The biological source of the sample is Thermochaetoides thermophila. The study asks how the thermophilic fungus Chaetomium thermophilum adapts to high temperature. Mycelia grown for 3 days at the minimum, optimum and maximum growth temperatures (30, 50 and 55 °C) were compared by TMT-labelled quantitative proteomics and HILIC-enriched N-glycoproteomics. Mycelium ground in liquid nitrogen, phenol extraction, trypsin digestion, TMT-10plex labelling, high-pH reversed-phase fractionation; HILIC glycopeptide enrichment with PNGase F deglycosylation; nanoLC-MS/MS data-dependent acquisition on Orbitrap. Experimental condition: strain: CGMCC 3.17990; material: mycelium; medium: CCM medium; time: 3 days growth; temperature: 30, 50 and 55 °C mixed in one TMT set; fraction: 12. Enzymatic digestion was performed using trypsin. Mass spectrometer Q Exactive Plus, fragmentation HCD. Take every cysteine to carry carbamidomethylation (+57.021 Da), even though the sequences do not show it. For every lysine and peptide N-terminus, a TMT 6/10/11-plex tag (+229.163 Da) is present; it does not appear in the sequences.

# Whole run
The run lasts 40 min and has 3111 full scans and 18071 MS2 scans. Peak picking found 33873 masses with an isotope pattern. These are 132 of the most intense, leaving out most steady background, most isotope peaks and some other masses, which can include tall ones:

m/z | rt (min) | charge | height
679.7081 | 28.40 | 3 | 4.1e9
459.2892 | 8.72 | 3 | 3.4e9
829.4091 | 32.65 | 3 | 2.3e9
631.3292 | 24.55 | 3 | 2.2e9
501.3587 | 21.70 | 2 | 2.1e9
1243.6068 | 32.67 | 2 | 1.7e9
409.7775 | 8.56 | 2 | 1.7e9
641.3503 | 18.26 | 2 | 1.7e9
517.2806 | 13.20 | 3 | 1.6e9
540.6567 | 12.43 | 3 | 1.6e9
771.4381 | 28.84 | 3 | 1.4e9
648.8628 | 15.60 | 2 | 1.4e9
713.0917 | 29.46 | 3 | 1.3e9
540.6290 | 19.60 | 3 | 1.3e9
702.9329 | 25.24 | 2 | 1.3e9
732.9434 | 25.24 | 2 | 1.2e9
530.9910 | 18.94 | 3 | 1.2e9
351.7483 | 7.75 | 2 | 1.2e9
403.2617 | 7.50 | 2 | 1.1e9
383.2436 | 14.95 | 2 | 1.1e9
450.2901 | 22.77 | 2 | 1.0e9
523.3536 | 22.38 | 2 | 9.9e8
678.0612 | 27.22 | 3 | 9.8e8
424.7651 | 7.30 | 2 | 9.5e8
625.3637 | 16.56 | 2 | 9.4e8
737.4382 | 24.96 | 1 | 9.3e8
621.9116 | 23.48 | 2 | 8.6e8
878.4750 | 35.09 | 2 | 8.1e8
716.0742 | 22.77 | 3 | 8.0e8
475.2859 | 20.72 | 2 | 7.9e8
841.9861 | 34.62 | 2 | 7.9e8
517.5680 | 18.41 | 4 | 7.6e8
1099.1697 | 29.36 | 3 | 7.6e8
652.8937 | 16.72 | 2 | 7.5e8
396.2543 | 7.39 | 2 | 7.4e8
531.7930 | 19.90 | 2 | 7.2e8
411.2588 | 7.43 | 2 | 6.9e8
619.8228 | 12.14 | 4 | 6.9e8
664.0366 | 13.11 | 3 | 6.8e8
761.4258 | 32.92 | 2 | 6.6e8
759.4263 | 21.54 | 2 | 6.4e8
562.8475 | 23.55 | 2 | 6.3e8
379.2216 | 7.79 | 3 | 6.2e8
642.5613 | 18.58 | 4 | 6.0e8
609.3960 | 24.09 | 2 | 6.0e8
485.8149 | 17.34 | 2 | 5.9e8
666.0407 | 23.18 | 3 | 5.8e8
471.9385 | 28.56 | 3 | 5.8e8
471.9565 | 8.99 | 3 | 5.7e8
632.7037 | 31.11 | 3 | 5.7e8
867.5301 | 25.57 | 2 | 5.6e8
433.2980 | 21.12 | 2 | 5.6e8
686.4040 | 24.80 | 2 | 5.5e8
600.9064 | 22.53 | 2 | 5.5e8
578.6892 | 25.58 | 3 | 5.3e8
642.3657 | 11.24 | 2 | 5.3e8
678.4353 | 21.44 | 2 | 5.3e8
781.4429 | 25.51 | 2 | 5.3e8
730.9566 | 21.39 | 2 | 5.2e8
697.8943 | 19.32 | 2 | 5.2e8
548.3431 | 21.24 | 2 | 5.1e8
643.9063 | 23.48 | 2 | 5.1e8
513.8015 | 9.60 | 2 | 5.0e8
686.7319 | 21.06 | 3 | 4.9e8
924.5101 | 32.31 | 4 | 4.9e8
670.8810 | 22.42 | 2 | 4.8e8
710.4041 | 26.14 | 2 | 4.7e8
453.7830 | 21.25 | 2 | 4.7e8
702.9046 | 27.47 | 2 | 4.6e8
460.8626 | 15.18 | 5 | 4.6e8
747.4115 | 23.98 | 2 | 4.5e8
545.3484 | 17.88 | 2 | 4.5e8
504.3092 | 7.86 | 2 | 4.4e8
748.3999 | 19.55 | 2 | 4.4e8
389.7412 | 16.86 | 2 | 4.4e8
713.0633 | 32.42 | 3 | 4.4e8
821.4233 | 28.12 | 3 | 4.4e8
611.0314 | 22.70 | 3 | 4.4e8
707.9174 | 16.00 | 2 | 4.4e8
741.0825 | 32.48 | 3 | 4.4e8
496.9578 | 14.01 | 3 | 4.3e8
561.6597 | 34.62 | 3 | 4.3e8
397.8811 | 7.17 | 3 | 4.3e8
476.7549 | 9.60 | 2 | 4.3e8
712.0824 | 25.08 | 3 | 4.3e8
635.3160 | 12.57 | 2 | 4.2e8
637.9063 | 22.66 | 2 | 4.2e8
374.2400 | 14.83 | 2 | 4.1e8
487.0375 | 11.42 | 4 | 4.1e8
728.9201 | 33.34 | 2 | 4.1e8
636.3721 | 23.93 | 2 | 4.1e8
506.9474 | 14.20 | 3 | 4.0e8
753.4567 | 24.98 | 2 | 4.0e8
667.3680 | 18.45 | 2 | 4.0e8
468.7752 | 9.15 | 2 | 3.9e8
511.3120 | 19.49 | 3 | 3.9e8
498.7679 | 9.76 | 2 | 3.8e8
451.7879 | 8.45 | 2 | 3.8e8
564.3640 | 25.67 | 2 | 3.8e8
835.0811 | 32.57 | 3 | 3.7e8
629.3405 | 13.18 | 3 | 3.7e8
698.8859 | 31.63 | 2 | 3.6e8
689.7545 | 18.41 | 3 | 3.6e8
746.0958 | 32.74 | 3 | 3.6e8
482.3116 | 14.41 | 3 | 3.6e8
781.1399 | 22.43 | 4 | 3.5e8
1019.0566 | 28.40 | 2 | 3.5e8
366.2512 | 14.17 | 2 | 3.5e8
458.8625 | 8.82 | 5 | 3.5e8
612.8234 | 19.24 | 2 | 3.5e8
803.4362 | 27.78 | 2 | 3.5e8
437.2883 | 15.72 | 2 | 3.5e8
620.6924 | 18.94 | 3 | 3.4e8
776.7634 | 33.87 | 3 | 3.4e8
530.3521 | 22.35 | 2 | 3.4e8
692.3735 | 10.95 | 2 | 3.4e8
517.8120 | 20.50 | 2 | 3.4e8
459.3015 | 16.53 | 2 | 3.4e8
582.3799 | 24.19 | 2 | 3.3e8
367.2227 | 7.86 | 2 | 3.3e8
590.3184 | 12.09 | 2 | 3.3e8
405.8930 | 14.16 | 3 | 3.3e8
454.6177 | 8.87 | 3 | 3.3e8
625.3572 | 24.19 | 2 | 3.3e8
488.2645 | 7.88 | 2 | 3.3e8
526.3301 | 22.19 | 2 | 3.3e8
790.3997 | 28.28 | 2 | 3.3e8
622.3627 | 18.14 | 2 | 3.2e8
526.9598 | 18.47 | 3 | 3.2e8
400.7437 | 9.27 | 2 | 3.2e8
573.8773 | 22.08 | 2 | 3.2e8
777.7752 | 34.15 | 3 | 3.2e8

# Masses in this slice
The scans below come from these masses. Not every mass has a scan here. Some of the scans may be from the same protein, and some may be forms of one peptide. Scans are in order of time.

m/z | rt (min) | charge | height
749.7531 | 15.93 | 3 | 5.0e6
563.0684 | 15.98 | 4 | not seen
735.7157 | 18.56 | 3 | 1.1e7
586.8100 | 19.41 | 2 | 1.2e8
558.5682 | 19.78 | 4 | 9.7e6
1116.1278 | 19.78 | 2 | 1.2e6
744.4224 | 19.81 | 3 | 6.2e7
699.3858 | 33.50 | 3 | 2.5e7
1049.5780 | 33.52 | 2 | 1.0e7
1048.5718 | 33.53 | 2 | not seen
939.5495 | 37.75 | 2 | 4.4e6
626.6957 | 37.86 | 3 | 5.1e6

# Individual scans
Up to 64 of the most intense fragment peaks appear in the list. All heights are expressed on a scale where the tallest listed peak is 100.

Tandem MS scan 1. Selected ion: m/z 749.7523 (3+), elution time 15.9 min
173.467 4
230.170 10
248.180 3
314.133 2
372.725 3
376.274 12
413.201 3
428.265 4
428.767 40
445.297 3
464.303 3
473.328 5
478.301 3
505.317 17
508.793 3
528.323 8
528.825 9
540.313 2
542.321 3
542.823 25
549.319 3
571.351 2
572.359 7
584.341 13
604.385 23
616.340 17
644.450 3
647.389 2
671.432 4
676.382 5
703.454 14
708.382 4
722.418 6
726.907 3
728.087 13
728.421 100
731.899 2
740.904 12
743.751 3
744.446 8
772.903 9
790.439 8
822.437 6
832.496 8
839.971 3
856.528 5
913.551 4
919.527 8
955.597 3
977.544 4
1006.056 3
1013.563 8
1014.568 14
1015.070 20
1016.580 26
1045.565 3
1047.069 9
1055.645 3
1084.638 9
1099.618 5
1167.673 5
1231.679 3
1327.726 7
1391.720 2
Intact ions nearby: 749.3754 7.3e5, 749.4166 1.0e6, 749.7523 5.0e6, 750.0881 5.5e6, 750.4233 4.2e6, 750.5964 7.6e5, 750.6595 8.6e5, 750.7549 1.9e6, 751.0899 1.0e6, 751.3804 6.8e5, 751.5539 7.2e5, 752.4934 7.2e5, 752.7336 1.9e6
Proposed peptide: GKPDVEM(ox)PSEVVEK, confident
Protein: Phosphoribosylaminoimidazole-succinocarboxamide synthase (CTHT_0064510, G0SEP7, Chaetomium thermophilum)
Labelled peaks:
173.467 4 none
230.170 10 cleaved tag
248.180 3 none
314.133 2 int(PSE)
372.725 3 none
376.274 12 y1
413.201 3 int(PSEV)
428.265 4 none
428.767 40 b4++
445.297 3 none
464.303 3 none
473.328 5 none
478.301 3 b5++
505.317 17 y2
508.793 3 y7++
528.323 8 none
528.825 9 none
540.313 2 none
542.321 3 none
542.823 25 b6++
549.319 3 none
571.351 2 none
572.359 7 none
584.341 13 none
604.385 23 y3
616.340 17 b7++
644.450 3 b2
647.389 2 none
671.432 4 none
676.382 5 none
703.454 14 y4
708.382 4 b9++
722.418 6 none
726.907 3 none
728.087 13 none
728.421 100 precursor-CH4SO+++
731.899 2 none
740.904 12 none
743.751 3 precursor-H2O+++
744.446 8 none
772.903 9 b10++
790.439 8 none
822.437 6 b11++
832.496 8 y5
839.971 3 none
856.528 5 b4
913.551 4 none
919.527 8 y6
955.597 3 b5
977.544 4 none
1006.056 3 none
1013.563 8 none
1014.568 14 none
1015.070 20 none
1016.580 26 y7
1045.565 3 none
1047.069 9 none
1055.645 3 none
1084.638 9 b6
1099.618 5 y8-CH4SO
1167.673 5 b7-CH4SO
1231.679 3 b7
1327.726 7 y10-CH4SO
1391.720 2 y10

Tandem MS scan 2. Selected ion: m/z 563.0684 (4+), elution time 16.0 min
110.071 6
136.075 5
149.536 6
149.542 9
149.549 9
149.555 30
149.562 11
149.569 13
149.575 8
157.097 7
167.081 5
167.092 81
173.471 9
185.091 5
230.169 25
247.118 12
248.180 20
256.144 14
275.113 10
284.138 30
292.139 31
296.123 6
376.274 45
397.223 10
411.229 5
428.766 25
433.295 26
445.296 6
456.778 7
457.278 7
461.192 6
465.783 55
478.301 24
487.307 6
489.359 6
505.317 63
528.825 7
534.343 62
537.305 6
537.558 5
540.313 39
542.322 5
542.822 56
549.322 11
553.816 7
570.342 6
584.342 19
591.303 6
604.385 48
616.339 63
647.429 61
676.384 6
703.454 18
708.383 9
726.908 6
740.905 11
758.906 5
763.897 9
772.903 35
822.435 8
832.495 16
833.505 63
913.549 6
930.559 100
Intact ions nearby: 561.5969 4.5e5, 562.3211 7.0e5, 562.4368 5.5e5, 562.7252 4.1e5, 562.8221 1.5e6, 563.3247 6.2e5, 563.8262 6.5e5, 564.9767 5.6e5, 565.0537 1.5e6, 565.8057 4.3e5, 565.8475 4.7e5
Proposed peptide: GKPDVEM(ox)PSEVVEK selected as M+2, confident
Protein: Phosphoribosylaminoimidazole-succinocarboxamide synthase (CTHT_0064510, G0SEP7, Chaetomium thermophilum)
Labelled peaks:
110.071 6 none
136.075 5 none
149.536 6 none
149.542 9 none
149.549 9 none
149.555 30 none
149.562 11 none
149.569 13 none
149.575 8 none
157.097 7 none
167.081 5 none
167.092 81 none
173.471 9 none
185.091 5 none
230.169 25 cleaved tag
247.118 12 none
248.180 20 none
256.144 14 none
275.113 10 none
284.138 30 none
292.139 31 none
296.123 6 none
376.274 45 y1
397.223 10 none
411.229 5 none
428.766 25 b4++
433.295 26 none
445.296 6 none
456.778 7 none
457.278 7 none
461.192 6 none
465.783 55 none
478.301 24 b5++
487.307 6 y2-H2O
489.359 6 none
505.317 63 y2
528.825 7 none
534.343 62 none
537.305 6 none
537.558 5 none
540.313 39 none
542.322 5 none
542.822 56 b6++
549.322 11 none
553.816 7 none
570.342 6 int(KPD)
584.342 19 none
591.303 6 none
604.385 48 y3
616.339 63 b7++
647.429 61 none
676.384 6 none
703.454 18 y4
708.383 9 b9++
726.908 6 none
740.905 11 none
758.906 5 none
763.897 9 b10-H2O++
772.903 35 b10++
822.435 8 b11++
832.495 16 y5
833.505 63 y5 iso1
913.549 6 none
930.559 100 none

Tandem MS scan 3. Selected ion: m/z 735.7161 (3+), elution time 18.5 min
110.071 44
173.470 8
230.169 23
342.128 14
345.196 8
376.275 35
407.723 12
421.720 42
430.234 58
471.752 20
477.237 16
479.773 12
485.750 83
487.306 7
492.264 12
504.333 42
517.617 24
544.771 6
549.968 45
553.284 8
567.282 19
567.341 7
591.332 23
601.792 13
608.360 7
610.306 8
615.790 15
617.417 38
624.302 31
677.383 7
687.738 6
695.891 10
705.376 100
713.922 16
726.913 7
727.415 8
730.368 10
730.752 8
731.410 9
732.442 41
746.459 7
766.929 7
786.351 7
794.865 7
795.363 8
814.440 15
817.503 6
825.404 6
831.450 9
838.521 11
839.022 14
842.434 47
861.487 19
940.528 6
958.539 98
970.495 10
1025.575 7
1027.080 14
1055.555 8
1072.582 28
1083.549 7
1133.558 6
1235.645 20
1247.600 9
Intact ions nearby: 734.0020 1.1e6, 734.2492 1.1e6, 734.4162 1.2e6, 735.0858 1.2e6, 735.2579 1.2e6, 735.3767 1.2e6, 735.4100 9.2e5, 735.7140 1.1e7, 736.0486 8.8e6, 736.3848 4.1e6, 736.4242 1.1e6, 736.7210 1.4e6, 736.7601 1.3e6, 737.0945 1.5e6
Proposed peptide: DFVNHQYNPEDIQK, confident
Protein: Folylpolyglutamate synthase (CTHT_0073840, G0SHY7, Chaetomium thermophilum)
Labelled peaks:
110.071 44 imm(H)
173.470 8 none
230.169 23 cleaved tag
342.128 14 int(PED)
345.196 8 b1
376.275 35 y1
407.723 12 none
421.720 42 b5++
430.234 58 none
471.752 20 none
477.237 16 b6-NH3++
479.773 12 y6++
485.750 83 b6++
487.306 7 y2-NH3
492.264 12 b2
504.333 42 y2
517.617 24 none
544.771 6 none
549.968 45 none
553.284 8 none
567.282 19 b7++
567.341 7 none
591.332 23 b3
601.792 13 none
608.360 7 none
610.306 8 none
615.790 15 b8-NH3++
617.417 38 y3
624.302 31 b8++
677.383 7 a4
687.738 6 none
695.891 10 none
705.376 100 b4
713.922 16 none
726.913 7 none
727.415 8 none
730.368 10 none
730.752 8 none
731.410 9 none
732.442 41 y4
746.459 7 none
766.929 7 none
786.351 7 b11-NH3++
794.865 7 b11++
795.363 8 b11++ iso1
814.440 15 a5
817.503 6 none
825.404 6 b5-NH3
831.450 9 none
838.521 11 none
839.022 14 none
842.434 47 b5
861.487 19 y5
940.528 6 y6-H2O
958.539 98 y6
970.495 10 b6
1025.575 7 none
1027.080 14 none
1055.555 8 y7-NH3
1072.582 28 y7
1083.549 7 none
1133.558 6 b7
1235.645 20 y8
1247.600 9 b8

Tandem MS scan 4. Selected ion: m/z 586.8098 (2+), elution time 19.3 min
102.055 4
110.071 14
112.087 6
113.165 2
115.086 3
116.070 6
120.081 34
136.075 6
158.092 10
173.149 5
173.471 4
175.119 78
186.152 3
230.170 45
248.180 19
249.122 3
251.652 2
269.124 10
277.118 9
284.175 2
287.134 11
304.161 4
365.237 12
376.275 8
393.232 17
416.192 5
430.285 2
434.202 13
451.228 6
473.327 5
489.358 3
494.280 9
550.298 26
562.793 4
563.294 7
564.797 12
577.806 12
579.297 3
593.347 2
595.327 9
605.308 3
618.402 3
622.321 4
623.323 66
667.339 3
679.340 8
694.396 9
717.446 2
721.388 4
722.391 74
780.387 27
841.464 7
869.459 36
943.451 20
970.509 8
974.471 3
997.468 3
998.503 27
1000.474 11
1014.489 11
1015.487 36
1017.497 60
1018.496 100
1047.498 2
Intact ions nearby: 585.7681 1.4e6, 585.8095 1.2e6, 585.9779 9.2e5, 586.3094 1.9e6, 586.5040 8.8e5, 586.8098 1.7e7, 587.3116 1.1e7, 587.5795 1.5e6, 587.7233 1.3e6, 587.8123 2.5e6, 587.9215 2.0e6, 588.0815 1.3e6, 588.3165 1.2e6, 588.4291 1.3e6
Proposed peptide: YTEVFER, confident
Protein: Phosphoribosylaminoimidazole-succinocarboxamide synthase (CTHT_0064510, G0SEP7, Chaetomium thermophilum)
Labelled peaks:
102.055 4 imm(E)
110.071 14 none
112.087 6 imm(R-NH3)
113.165 2 none
115.086 3 none
116.070 6 none
120.081 34 imm(F)
136.075 6 imm(Y)
158.092 10 y1-NH3
173.149 5 none
173.471 4 none
175.119 78 y1
186.152 3 none
230.170 45 cleaved tag
248.180 19 none
249.122 3 int(FE-CO)
251.652 2 none
269.124 10 none
277.118 9 int(FE)
284.175 2 none
287.134 11 y2-NH3
304.161 4 y2
365.237 12 a1
376.275 8 none
393.232 17 b1
416.192 5 none
430.285 2 none
434.202 13 y3-NH3
451.228 6 y3
473.327 5 none
489.358 3 none
494.280 9 b2
550.298 26 y4
562.793 4 none
563.294 7 none
564.797 12 none
577.806 12 precursor-H2O++
579.297 3 none
593.347 2 none
595.327 9 a3
605.308 3 b3-H2O
618.402 3 none
622.321 4 none
623.323 66 b3
667.339 3 none
679.340 8 y5
694.396 9 a4
717.446 2 none
721.388 4 none
722.391 74 b4
780.387 27 y6
841.464 7 a5
869.459 36 b5
943.451 20 none
970.509 8 a6
974.471 3 none
997.468 3 none
998.503 27 b6
1000.474 11 none
1014.489 11 none
1015.487 36 none
1017.497 60 none
1018.496 100 none
1047.498 2 none

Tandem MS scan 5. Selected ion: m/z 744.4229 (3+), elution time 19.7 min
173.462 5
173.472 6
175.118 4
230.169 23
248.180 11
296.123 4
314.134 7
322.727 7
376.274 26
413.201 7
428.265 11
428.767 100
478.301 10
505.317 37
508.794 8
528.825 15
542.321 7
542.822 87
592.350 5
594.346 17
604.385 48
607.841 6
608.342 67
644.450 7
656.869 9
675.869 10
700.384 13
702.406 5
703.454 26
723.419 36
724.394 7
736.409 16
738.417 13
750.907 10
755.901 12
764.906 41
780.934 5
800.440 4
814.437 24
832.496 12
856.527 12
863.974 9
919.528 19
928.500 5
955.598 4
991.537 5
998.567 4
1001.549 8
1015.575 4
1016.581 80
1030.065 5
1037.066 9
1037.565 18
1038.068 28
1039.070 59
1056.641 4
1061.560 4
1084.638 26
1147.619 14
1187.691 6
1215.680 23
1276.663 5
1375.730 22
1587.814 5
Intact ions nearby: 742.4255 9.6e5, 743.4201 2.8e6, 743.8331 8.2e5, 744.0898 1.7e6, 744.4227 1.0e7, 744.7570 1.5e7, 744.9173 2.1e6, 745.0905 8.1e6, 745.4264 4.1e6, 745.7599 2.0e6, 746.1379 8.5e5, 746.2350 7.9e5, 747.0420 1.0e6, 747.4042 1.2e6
Compared with scan 1, the neutral mass is about 15.99 Da lighter. Shared peaks include that scan's y1, y2, y3, y4, y5, y6, y7 and y7++. Moved by the same mass, divided by the ion's charge: that scan's b7 to 1215.680, b7++ to 608.342, b9++ to 700.384, b10++ to 764.906, b11++ to 814.437.
Proposed peptide: GKPDVEMPSEVVEK, confident
Protein: Phosphoribosylaminoimidazole-succinocarboxamide synthase (CTHT_0064510, G0SEP7, Chaetomium thermophilum)
Labelled peaks:
173.462 5 none
173.472 6 none
175.118 4 none
230.169 23 cleaved tag
248.180 11 none
296.123 4 int(PSE-H2O)
314.134 7 int(PSE)
322.727 7 b2++
376.274 26 y1
413.201 7 int(PSEV)
428.265 11 none
428.767 100 b4++
478.301 10 b5++
505.317 37 y2
508.794 8 y7++
528.825 15 none
542.321 7 none
542.822 87 b6++
592.350 5 none
594.346 17 none
604.385 48 y3
607.841 6 none
608.342 67 b7++
644.450 7 b2
656.869 9 b8++
675.869 10 none
700.384 13 b9++
702.406 5 none
703.454 26 y4
723.419 36 none
724.394 7 none
736.409 16 none
738.417 13 precursor-H2O+++
750.907 10 none
755.901 12 b10-H2O++
764.906 41 b10++
780.934 5 none
800.440 4 none
814.437 24 b11++
832.496 12 y5
856.527 12 b4
863.974 9 b12++
919.528 19 y6
928.500 5 b13++
955.598 4 b5
991.537 5 none
998.567 4 y7-H2O
1001.549 8 none
1015.575 4 none
1016.581 80 y7
1030.065 5 none
1037.066 9 none
1037.565 18 none
1038.068 28 none
1039.070 59 none
1056.641 4 a6
1061.560 4 none
1084.638 26 b6
1147.619 14 y8
1187.691 6 a7
1215.680 23 b7
1276.663 5 y9
1375.730 22 y10
1587.814 5 y12

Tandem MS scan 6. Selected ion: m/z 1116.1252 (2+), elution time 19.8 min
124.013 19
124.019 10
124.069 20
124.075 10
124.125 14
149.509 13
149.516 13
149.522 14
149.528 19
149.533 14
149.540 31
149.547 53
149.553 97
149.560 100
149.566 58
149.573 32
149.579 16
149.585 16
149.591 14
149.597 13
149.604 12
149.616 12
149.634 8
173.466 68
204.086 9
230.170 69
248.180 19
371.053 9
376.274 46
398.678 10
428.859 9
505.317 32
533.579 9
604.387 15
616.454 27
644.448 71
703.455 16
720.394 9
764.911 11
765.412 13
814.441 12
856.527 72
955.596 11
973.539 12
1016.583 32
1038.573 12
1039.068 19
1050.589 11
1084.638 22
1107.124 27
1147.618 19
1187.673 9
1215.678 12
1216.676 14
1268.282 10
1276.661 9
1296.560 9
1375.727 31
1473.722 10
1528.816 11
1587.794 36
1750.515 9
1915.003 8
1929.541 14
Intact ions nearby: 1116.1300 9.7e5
Same neutral mass as scan 5, in a different charge state and at about the same time. The peaks in common include that scan's y2, y3, y4, y7, y8, y9, y10 and y12.
Proposed peptide: GKPDVEMPSEVVEK, confident
Protein: Phosphoribosylaminoimidazole-succinocarboxamide synthase (CTHT_0064510, G0SEP7, Chaetomium thermophilum)
Labelled peaks:
124.013 19 none
124.019 10 none
124.069 20 none
124.075 10 none
124.125 14 none
149.509 13 none
149.516 13 none
149.522 14 none
149.528 19 none
149.533 14 none
149.540 31 none
149.547 53 none
149.553 97 none
149.560 100 none
149.566 58 none
149.573 32 none
149.579 16 none
149.585 16 none
149.591 14 none
149.597 13 none
149.604 12 none
149.616 12 none
149.634 8 none
173.466 68 none
204.086 9 none
230.170 69 cleaved tag
248.180 19 none
371.053 9 none
376.274 46 y1
398.678 10 none
428.859 9 none
505.317 32 y2
533.579 9 none
604.387 15 y3
616.454 27 a2
644.448 71 b2
703.455 16 y4
720.394 9 none
764.911 11 b10++
765.412 13 b10++ iso1
814.441 12 b11++
856.527 72 b4
955.596 11 b5
973.539 12 none
1016.583 32 y7
1038.573 12 none
1039.068 19 none
1050.589 11 none
1084.638 22 b6
1107.124 27 precursor-H2O++
1147.618 19 y8
1187.673 9 none
1215.678 12 b7
1216.676 14 b7 iso1
1268.282 10 none
1276.661 9 y9
1296.560 9 none
1375.727 31 y10
1473.722 10 y11-NH3
1528.816 11 b10
1587.794 36 y12
1750.515 9 none
1915.003 8 none
1929.541 14 none

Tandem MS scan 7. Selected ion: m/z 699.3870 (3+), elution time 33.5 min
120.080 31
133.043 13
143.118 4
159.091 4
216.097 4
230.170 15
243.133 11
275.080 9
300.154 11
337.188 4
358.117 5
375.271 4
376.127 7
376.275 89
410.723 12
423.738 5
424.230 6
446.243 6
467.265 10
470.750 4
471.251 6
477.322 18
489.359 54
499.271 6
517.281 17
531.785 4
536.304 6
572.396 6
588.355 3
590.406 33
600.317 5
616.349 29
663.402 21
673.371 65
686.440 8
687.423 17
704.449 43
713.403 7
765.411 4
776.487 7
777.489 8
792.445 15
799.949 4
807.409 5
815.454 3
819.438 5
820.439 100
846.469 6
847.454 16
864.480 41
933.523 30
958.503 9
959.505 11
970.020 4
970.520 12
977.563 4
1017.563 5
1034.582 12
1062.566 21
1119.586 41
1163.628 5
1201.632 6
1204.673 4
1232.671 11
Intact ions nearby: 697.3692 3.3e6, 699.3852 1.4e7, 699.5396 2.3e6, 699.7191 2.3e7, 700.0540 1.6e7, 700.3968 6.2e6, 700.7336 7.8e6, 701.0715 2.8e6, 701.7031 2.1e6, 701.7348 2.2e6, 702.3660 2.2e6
Proposed peptide: SEAVGFLEGLCNTIK, confident
Protein: Folylpolyglutamate synthase (CTHT_0073840, G0SHY7, Chaetomium thermophilum)
Labelled peaks:
120.080 31 imm(F)
133.043 13 imm(C(cam))
143.118 4 none
159.091 4 none
216.097 4 int(NT)
230.170 15 cleaved tag
243.133 11 int(LE)
275.080 9 int(CN)
300.154 11 int(EAV)
337.188 4 none
358.117 5 int(CNT-H2O)
375.271 4 none
376.127 7 int(CNT)
376.275 89 y1
410.723 12 none
423.738 5 y5-H2O++
424.230 6 y5-NH3++
446.243 6 b2
467.265 10 none
470.750 4 none
471.251 6 none
477.322 18 none
489.359 54 y2
499.271 6 b3-H2O
517.281 17 b3
531.785 4 none
536.304 6 none
572.396 6 y3-H2O
588.355 3 a4
590.406 33 y3
600.317 5 none
616.349 29 b4
663.402 21 none
673.371 65 b5
686.440 8 y4-H2O
687.423 17 y4-NH3
704.449 43 y4
713.403 7 none
765.411 4 none
776.487 7 none
777.489 8 none
792.445 15 a6
799.949 4 none
807.409 5 none
815.454 3 none
819.438 5 none
820.439 100 b6
846.469 6 y5-H2O
847.454 16 y5-NH3
864.480 41 y5
933.523 30 b7
958.503 9 none
959.505 11 none
970.020 4 none
970.520 12 none
977.563 4 y6
1017.563 5 y7-NH3
1034.582 12 y7
1062.566 21 b8
1119.586 41 b9
1163.628 5 y8
1201.632 6 none
1204.673 4 a10
1232.671 11 b10

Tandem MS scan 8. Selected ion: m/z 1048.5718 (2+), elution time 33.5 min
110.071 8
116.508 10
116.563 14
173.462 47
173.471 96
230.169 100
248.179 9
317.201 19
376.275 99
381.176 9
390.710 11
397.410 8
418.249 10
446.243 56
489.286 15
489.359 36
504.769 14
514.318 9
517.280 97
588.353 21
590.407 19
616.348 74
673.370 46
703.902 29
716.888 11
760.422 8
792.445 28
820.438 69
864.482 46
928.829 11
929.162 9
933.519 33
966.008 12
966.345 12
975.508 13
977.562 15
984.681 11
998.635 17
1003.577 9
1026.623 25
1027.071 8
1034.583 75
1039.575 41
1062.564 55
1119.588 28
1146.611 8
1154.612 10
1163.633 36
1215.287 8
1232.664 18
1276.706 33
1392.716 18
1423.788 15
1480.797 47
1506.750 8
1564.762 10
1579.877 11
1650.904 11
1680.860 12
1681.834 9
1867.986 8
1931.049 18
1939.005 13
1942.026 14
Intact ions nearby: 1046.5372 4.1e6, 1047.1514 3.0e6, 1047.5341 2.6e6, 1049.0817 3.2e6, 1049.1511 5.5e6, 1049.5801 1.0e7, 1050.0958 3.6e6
Same neutral mass as scan 7, in a different charge state and at about the same time. Recurring here: that scan's b10, y1, y2, y3, y5, y6, y7 and y8.
Proposed peptide: SEAVGFLEGLCNTIK, confident
Protein: Folylpolyglutamate synthase (CTHT_0073840, G0SHY7, Chaetomium thermophilum)
Labelled peaks:
110.071 8 none
116.508 10 none
116.563 14 none
173.462 47 none
173.471 96 none
230.169 100 cleaved tag
248.179 9 none
317.201 19 b1
376.275 99 y1
381.176 9 none
390.710 11 none
397.410 8 none
418.249 10 a2
446.243 56 b2
489.286 15 a3
489.359 36 y2
504.769 14 none
514.318 9 none
517.280 97 b3
588.353 21 a4
590.407 19 y3
616.348 74 b4
673.370 46 b5
703.902 29 none
716.888 11 none
760.422 8 none
792.445 28 a6
820.438 69 b6
864.482 46 y5
928.829 11 none
929.162 9 none
933.519 33 b7
966.008 12 none
966.345 12 none
975.508 13 none
977.562 15 y6
984.681 11 none
998.635 17 none
1003.577 9 none
1026.623 25 none
1027.071 8 none
1034.583 75 y7
1039.575 41 precursor-H2O++
1062.564 55 b8
1119.588 28 b9
1146.611 8 y8-NH3
1154.612 10 none
1163.633 36 y8
1215.287 8 none
1232.664 18 b10
1276.706 33 y9
1392.716 18 none
1423.788 15 y10
1480.797 47 y11
1506.750 8 b12
1564.762 10 none
1579.877 11 y12
1650.904 11 y13
1680.860 12 none
1681.834 9 none
1867.986 8 none
1931.049 18 none
1939.005 13 none
1942.026 14 none

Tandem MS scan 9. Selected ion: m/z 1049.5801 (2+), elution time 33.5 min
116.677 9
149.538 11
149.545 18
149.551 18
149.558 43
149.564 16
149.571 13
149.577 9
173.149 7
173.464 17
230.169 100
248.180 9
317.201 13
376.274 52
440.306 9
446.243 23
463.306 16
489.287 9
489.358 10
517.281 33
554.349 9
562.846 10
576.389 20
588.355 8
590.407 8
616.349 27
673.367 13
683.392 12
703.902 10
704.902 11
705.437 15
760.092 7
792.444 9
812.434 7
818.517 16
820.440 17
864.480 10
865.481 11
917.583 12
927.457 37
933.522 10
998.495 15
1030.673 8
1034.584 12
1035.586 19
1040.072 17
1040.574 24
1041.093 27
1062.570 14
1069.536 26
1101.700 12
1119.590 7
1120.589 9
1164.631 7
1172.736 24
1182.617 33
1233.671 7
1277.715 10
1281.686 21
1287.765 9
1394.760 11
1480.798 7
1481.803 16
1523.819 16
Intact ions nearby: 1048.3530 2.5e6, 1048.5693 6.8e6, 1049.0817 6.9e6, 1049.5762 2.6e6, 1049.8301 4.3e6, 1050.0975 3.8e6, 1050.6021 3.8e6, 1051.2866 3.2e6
Proposed peptide: SEAVGFLEGLCNTIK selected as M+2, confident
Protein: Folylpolyglutamate synthase (CTHT_0073840, G0SHY7, Chaetomium thermophilum)
Labelled peaks:
116.677 9 none
149.538 11 none
149.545 18 none
149.551 18 none
149.558 43 none
149.564 16 none
149.571 13 none
149.577 9 none
173.149 7 none
173.464 17 none
230.169 100 cleaved tag
248.180 9 none
317.201 13 b1
376.274 52 y1
440.306 9 none
446.243 23 b2
463.306 16 none
489.287 9 a3
489.358 10 y2
517.281 33 b3
554.349 9 none
562.846 10 none
576.389 20 none
588.355 8 a4
590.407 8 y3
616.349 27 b4
673.367 13 b5
683.392 12 none
703.902 10 none
704.902 11 none
705.437 15 none
760.092 7 none
792.444 9 a6
812.434 7 none
818.517 16 none
820.440 17 b6
864.480 10 y5
865.481 11 y5 iso1
917.583 12 none
927.457 37 none
933.522 10 b7
998.495 15 none
1030.673 8 none
1034.584 12 y7
1035.586 19 y7 iso1
1040.072 17 none
1040.574 24 none
1041.093 27 none
1062.570 14 b8
1069.536 26 none
1101.700 12 none
1119.590 7 b9
1120.589 9 b9 iso1
1164.631 7 none
1172.736 24 none
1182.617 33 none
1233.671 7 none
1277.715 10 none
1281.686 21 none
1287.765 9 none
1394.760 11 none
1480.798 7 y11
1481.803 16 y11 iso1
1523.819 16 none

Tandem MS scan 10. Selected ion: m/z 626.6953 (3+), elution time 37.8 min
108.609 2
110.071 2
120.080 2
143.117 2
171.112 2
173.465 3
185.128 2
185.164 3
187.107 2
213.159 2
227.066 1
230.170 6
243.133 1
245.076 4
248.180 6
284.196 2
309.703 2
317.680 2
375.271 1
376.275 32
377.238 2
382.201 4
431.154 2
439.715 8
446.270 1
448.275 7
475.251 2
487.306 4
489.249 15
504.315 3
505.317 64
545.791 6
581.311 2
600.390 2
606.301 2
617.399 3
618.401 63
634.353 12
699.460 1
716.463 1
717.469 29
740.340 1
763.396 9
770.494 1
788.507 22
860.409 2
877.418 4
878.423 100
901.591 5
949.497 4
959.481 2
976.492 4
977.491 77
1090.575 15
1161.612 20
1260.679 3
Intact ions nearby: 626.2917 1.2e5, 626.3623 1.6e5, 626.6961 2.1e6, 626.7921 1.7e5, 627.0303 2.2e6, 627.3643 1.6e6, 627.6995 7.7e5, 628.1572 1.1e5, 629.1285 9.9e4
Proposed peptide: FAWEDVLAVLEK, confident
Protein: 2,5-diamino-6-ribosylamino-4(3H)-pyrimidinone 5'-phosphate reductase (CTHT_0033310, G0S5K8, Chaetomium thermophilum)
Labelled peaks:
108.609 2 none
110.071 2 none
120.080 2 imm(F)
143.117 2 int(AV-CO)
171.112 2 int(AV)
173.465 3 none
185.128 2 int(LA)
185.164 3 int(VL-CO)
187.107 2 none
213.159 2 int(VL)
227.066 1 int(ED-H2O)
230.170 6 cleaved tag
243.133 1 int(LE)
245.076 4 int(ED)
248.180 6 none
284.196 2 int(VLA)
309.703 2 y3++
317.680 2 none
375.271 1 none
376.275 32 y1
377.238 2 b1
382.201 4 none
431.154 2 int(WED)
439.715 8 none
446.270 1 none
448.275 7 b2
475.251 2 none
487.306 4 y2-H2O
489.249 15 none
504.315 3 none
505.317 64 y2
545.791 6 none
581.311 2 none
600.390 2 y3-H2O
606.301 2 none
617.399 3 none
618.401 63 y3
634.353 12 b3
699.460 1 y4-H2O
716.463 1 none
717.469 29 y4
740.340 1 none
763.396 9 b4
770.494 1 y5-H2O
788.507 22 y5
860.409 2 b5-H2O
877.418 4 none
878.423 100 b5
901.591 5 y6
949.497 4 a6
959.481 2 b6-H2O
976.492 4 none
977.491 77 b6
1090.575 15 b7
1161.612 20 b8
1260.679 3 b9

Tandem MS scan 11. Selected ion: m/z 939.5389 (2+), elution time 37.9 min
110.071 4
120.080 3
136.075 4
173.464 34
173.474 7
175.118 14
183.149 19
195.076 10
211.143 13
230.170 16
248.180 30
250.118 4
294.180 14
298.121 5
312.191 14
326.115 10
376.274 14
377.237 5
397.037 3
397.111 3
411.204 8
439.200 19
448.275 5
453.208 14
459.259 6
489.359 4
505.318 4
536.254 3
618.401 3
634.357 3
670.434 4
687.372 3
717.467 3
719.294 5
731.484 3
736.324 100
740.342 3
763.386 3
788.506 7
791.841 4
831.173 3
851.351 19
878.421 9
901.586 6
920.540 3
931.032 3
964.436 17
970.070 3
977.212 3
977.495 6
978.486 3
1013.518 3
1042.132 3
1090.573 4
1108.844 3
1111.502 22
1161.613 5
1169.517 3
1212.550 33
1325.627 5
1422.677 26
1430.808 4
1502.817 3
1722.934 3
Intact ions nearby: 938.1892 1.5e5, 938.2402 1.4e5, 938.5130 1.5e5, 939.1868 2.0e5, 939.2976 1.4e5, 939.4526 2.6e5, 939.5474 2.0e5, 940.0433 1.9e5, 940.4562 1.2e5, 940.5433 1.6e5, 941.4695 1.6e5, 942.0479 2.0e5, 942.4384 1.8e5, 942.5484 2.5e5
Same neutral mass as scan 10, in a different charge state and at about the same time. The peaks in common include that scan's b7, b8, y1, y2, y3, y4, y5 and y6.
Proposed peptide: FAWEDVLAVLEK, fairly confident
Protein: 2,5-diamino-6-ribosylamino-4(3H)-pyrimidinone 5'-phosphate reductase (CTHT_0033310, G0S5K8, Chaetomium thermophilum)
Labelled peaks:
110.071 4 none
120.080 3 imm(F)
136.075 4 none
173.464 34 none
173.474 7 none
175.118 14 none
183.149 19 none
195.076 10 none
211.143 13 none
230.170 16 cleaved tag
248.180 30 none
250.118 4 none
294.180 14 none
298.121 5 none
312.191 14 none
326.115 10 none
376.274 14 y1
377.237 5 b1
397.037 3 none
397.111 3 none
411.204 8 none
439.200 19 none
448.275 5 b2
453.208 14 none
459.259 6 none
489.359 4 none
505.318 4 y2
536.254 3 none
618.401 3 y3
634.357 3 b3
670.434 4 none
687.372 3 none
717.467 3 y4
719.294 5 none
731.484 3 none
736.324 100 none
740.342 3 none
763.386 3 b4
788.506 7 y5
791.841 4 none
831.173 3 none
851.351 19 none
878.421 9 b5
901.586 6 y6
920.540 3 none
931.032 3 precursor-NH3++
964.436 17 none
970.070 3 none
977.212 3 none
977.495 6 b6
978.486 3 none
1013.518 3 none
1042.132 3 none
1090.573 4 b7
1108.844 3 none
1111.502 22 none
1161.613 5 b8
1169.517 3 none
1212.550 33 none
1325.627 5 none
1422.677 26 none
1430.808 4 y10
1502.817 3 b11
1722.934 3 none

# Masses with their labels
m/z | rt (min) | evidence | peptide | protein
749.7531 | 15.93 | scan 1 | GKPDVEM(ox)PSEVVEK | Phosphoribosylaminoimidazole-succinocarboxamide synthase (G0SEP7)
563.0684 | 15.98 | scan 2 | GKPDVEM(ox)PSEVVEK selected as M+2 | Phosphoribosylaminoimidazole-succinocarboxamide synthase (G0SEP7)
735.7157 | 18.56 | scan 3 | DFVNHQYNPEDIQK | Folylpolyglutamate synthase (G0SHY7)
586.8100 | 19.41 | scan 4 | YTEVFER | Phosphoribosylaminoimidazole-succinocarboxamide synthase (G0SEP7)
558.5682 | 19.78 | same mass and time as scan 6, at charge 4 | GKPDVEMPSEVVEK | Phosphoribosylaminoimidazole-succinocarboxamide synthase (G0SEP7)
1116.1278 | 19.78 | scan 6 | GKPDVEMPSEVVEK | Phosphoribosylaminoimidazole-succinocarboxamide synthase (G0SEP7)
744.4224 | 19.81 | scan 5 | GKPDVEMPSEVVEK | Phosphoribosylaminoimidazole-succinocarboxamide synthase (G0SEP7)
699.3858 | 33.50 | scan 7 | SEAVGFLEGLCNTIK | Folylpolyglutamate synthase (G0SHY7)
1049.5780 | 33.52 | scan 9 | SEAVGFLEGLCNTIK selected as M+2 | Folylpolyglutamate synthase (G0SHY7)
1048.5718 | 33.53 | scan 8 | SEAVGFLEGLCNTIK | Folylpolyglutamate synthase (G0SHY7)
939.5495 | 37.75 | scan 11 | FAWEDVLAVLEK | 2,5-diamino-6-ribosylamino-4(3H)-pyrimidinone 5'-phosphate reductase (G0S5K8)
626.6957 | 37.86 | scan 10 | FAWEDVLAVLEK | 2,5-diamino-6-ribosylamino-4(3H)-pyrimidinone 5'-phosphate reductase (G0S5K8)

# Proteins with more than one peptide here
- Scans 1, 2, 4, 5 and 6: 2 peptides of Phosphoribosylaminoimidazole-succinocarboxamide synthase (CTHT_0064510, G0SEP7, Chaetomium thermophilum). These scans cover residues 263-276 and 281-287 of its 302 residues.
- Scans 3, 7, 8 and 9: 2 peptides of Folylpolyglutamate synthase (CTHT_0073840, G0SHY7, Chaetomium thermophilum). These scans cover residues 370-384 and 412-425 of its 494 residues.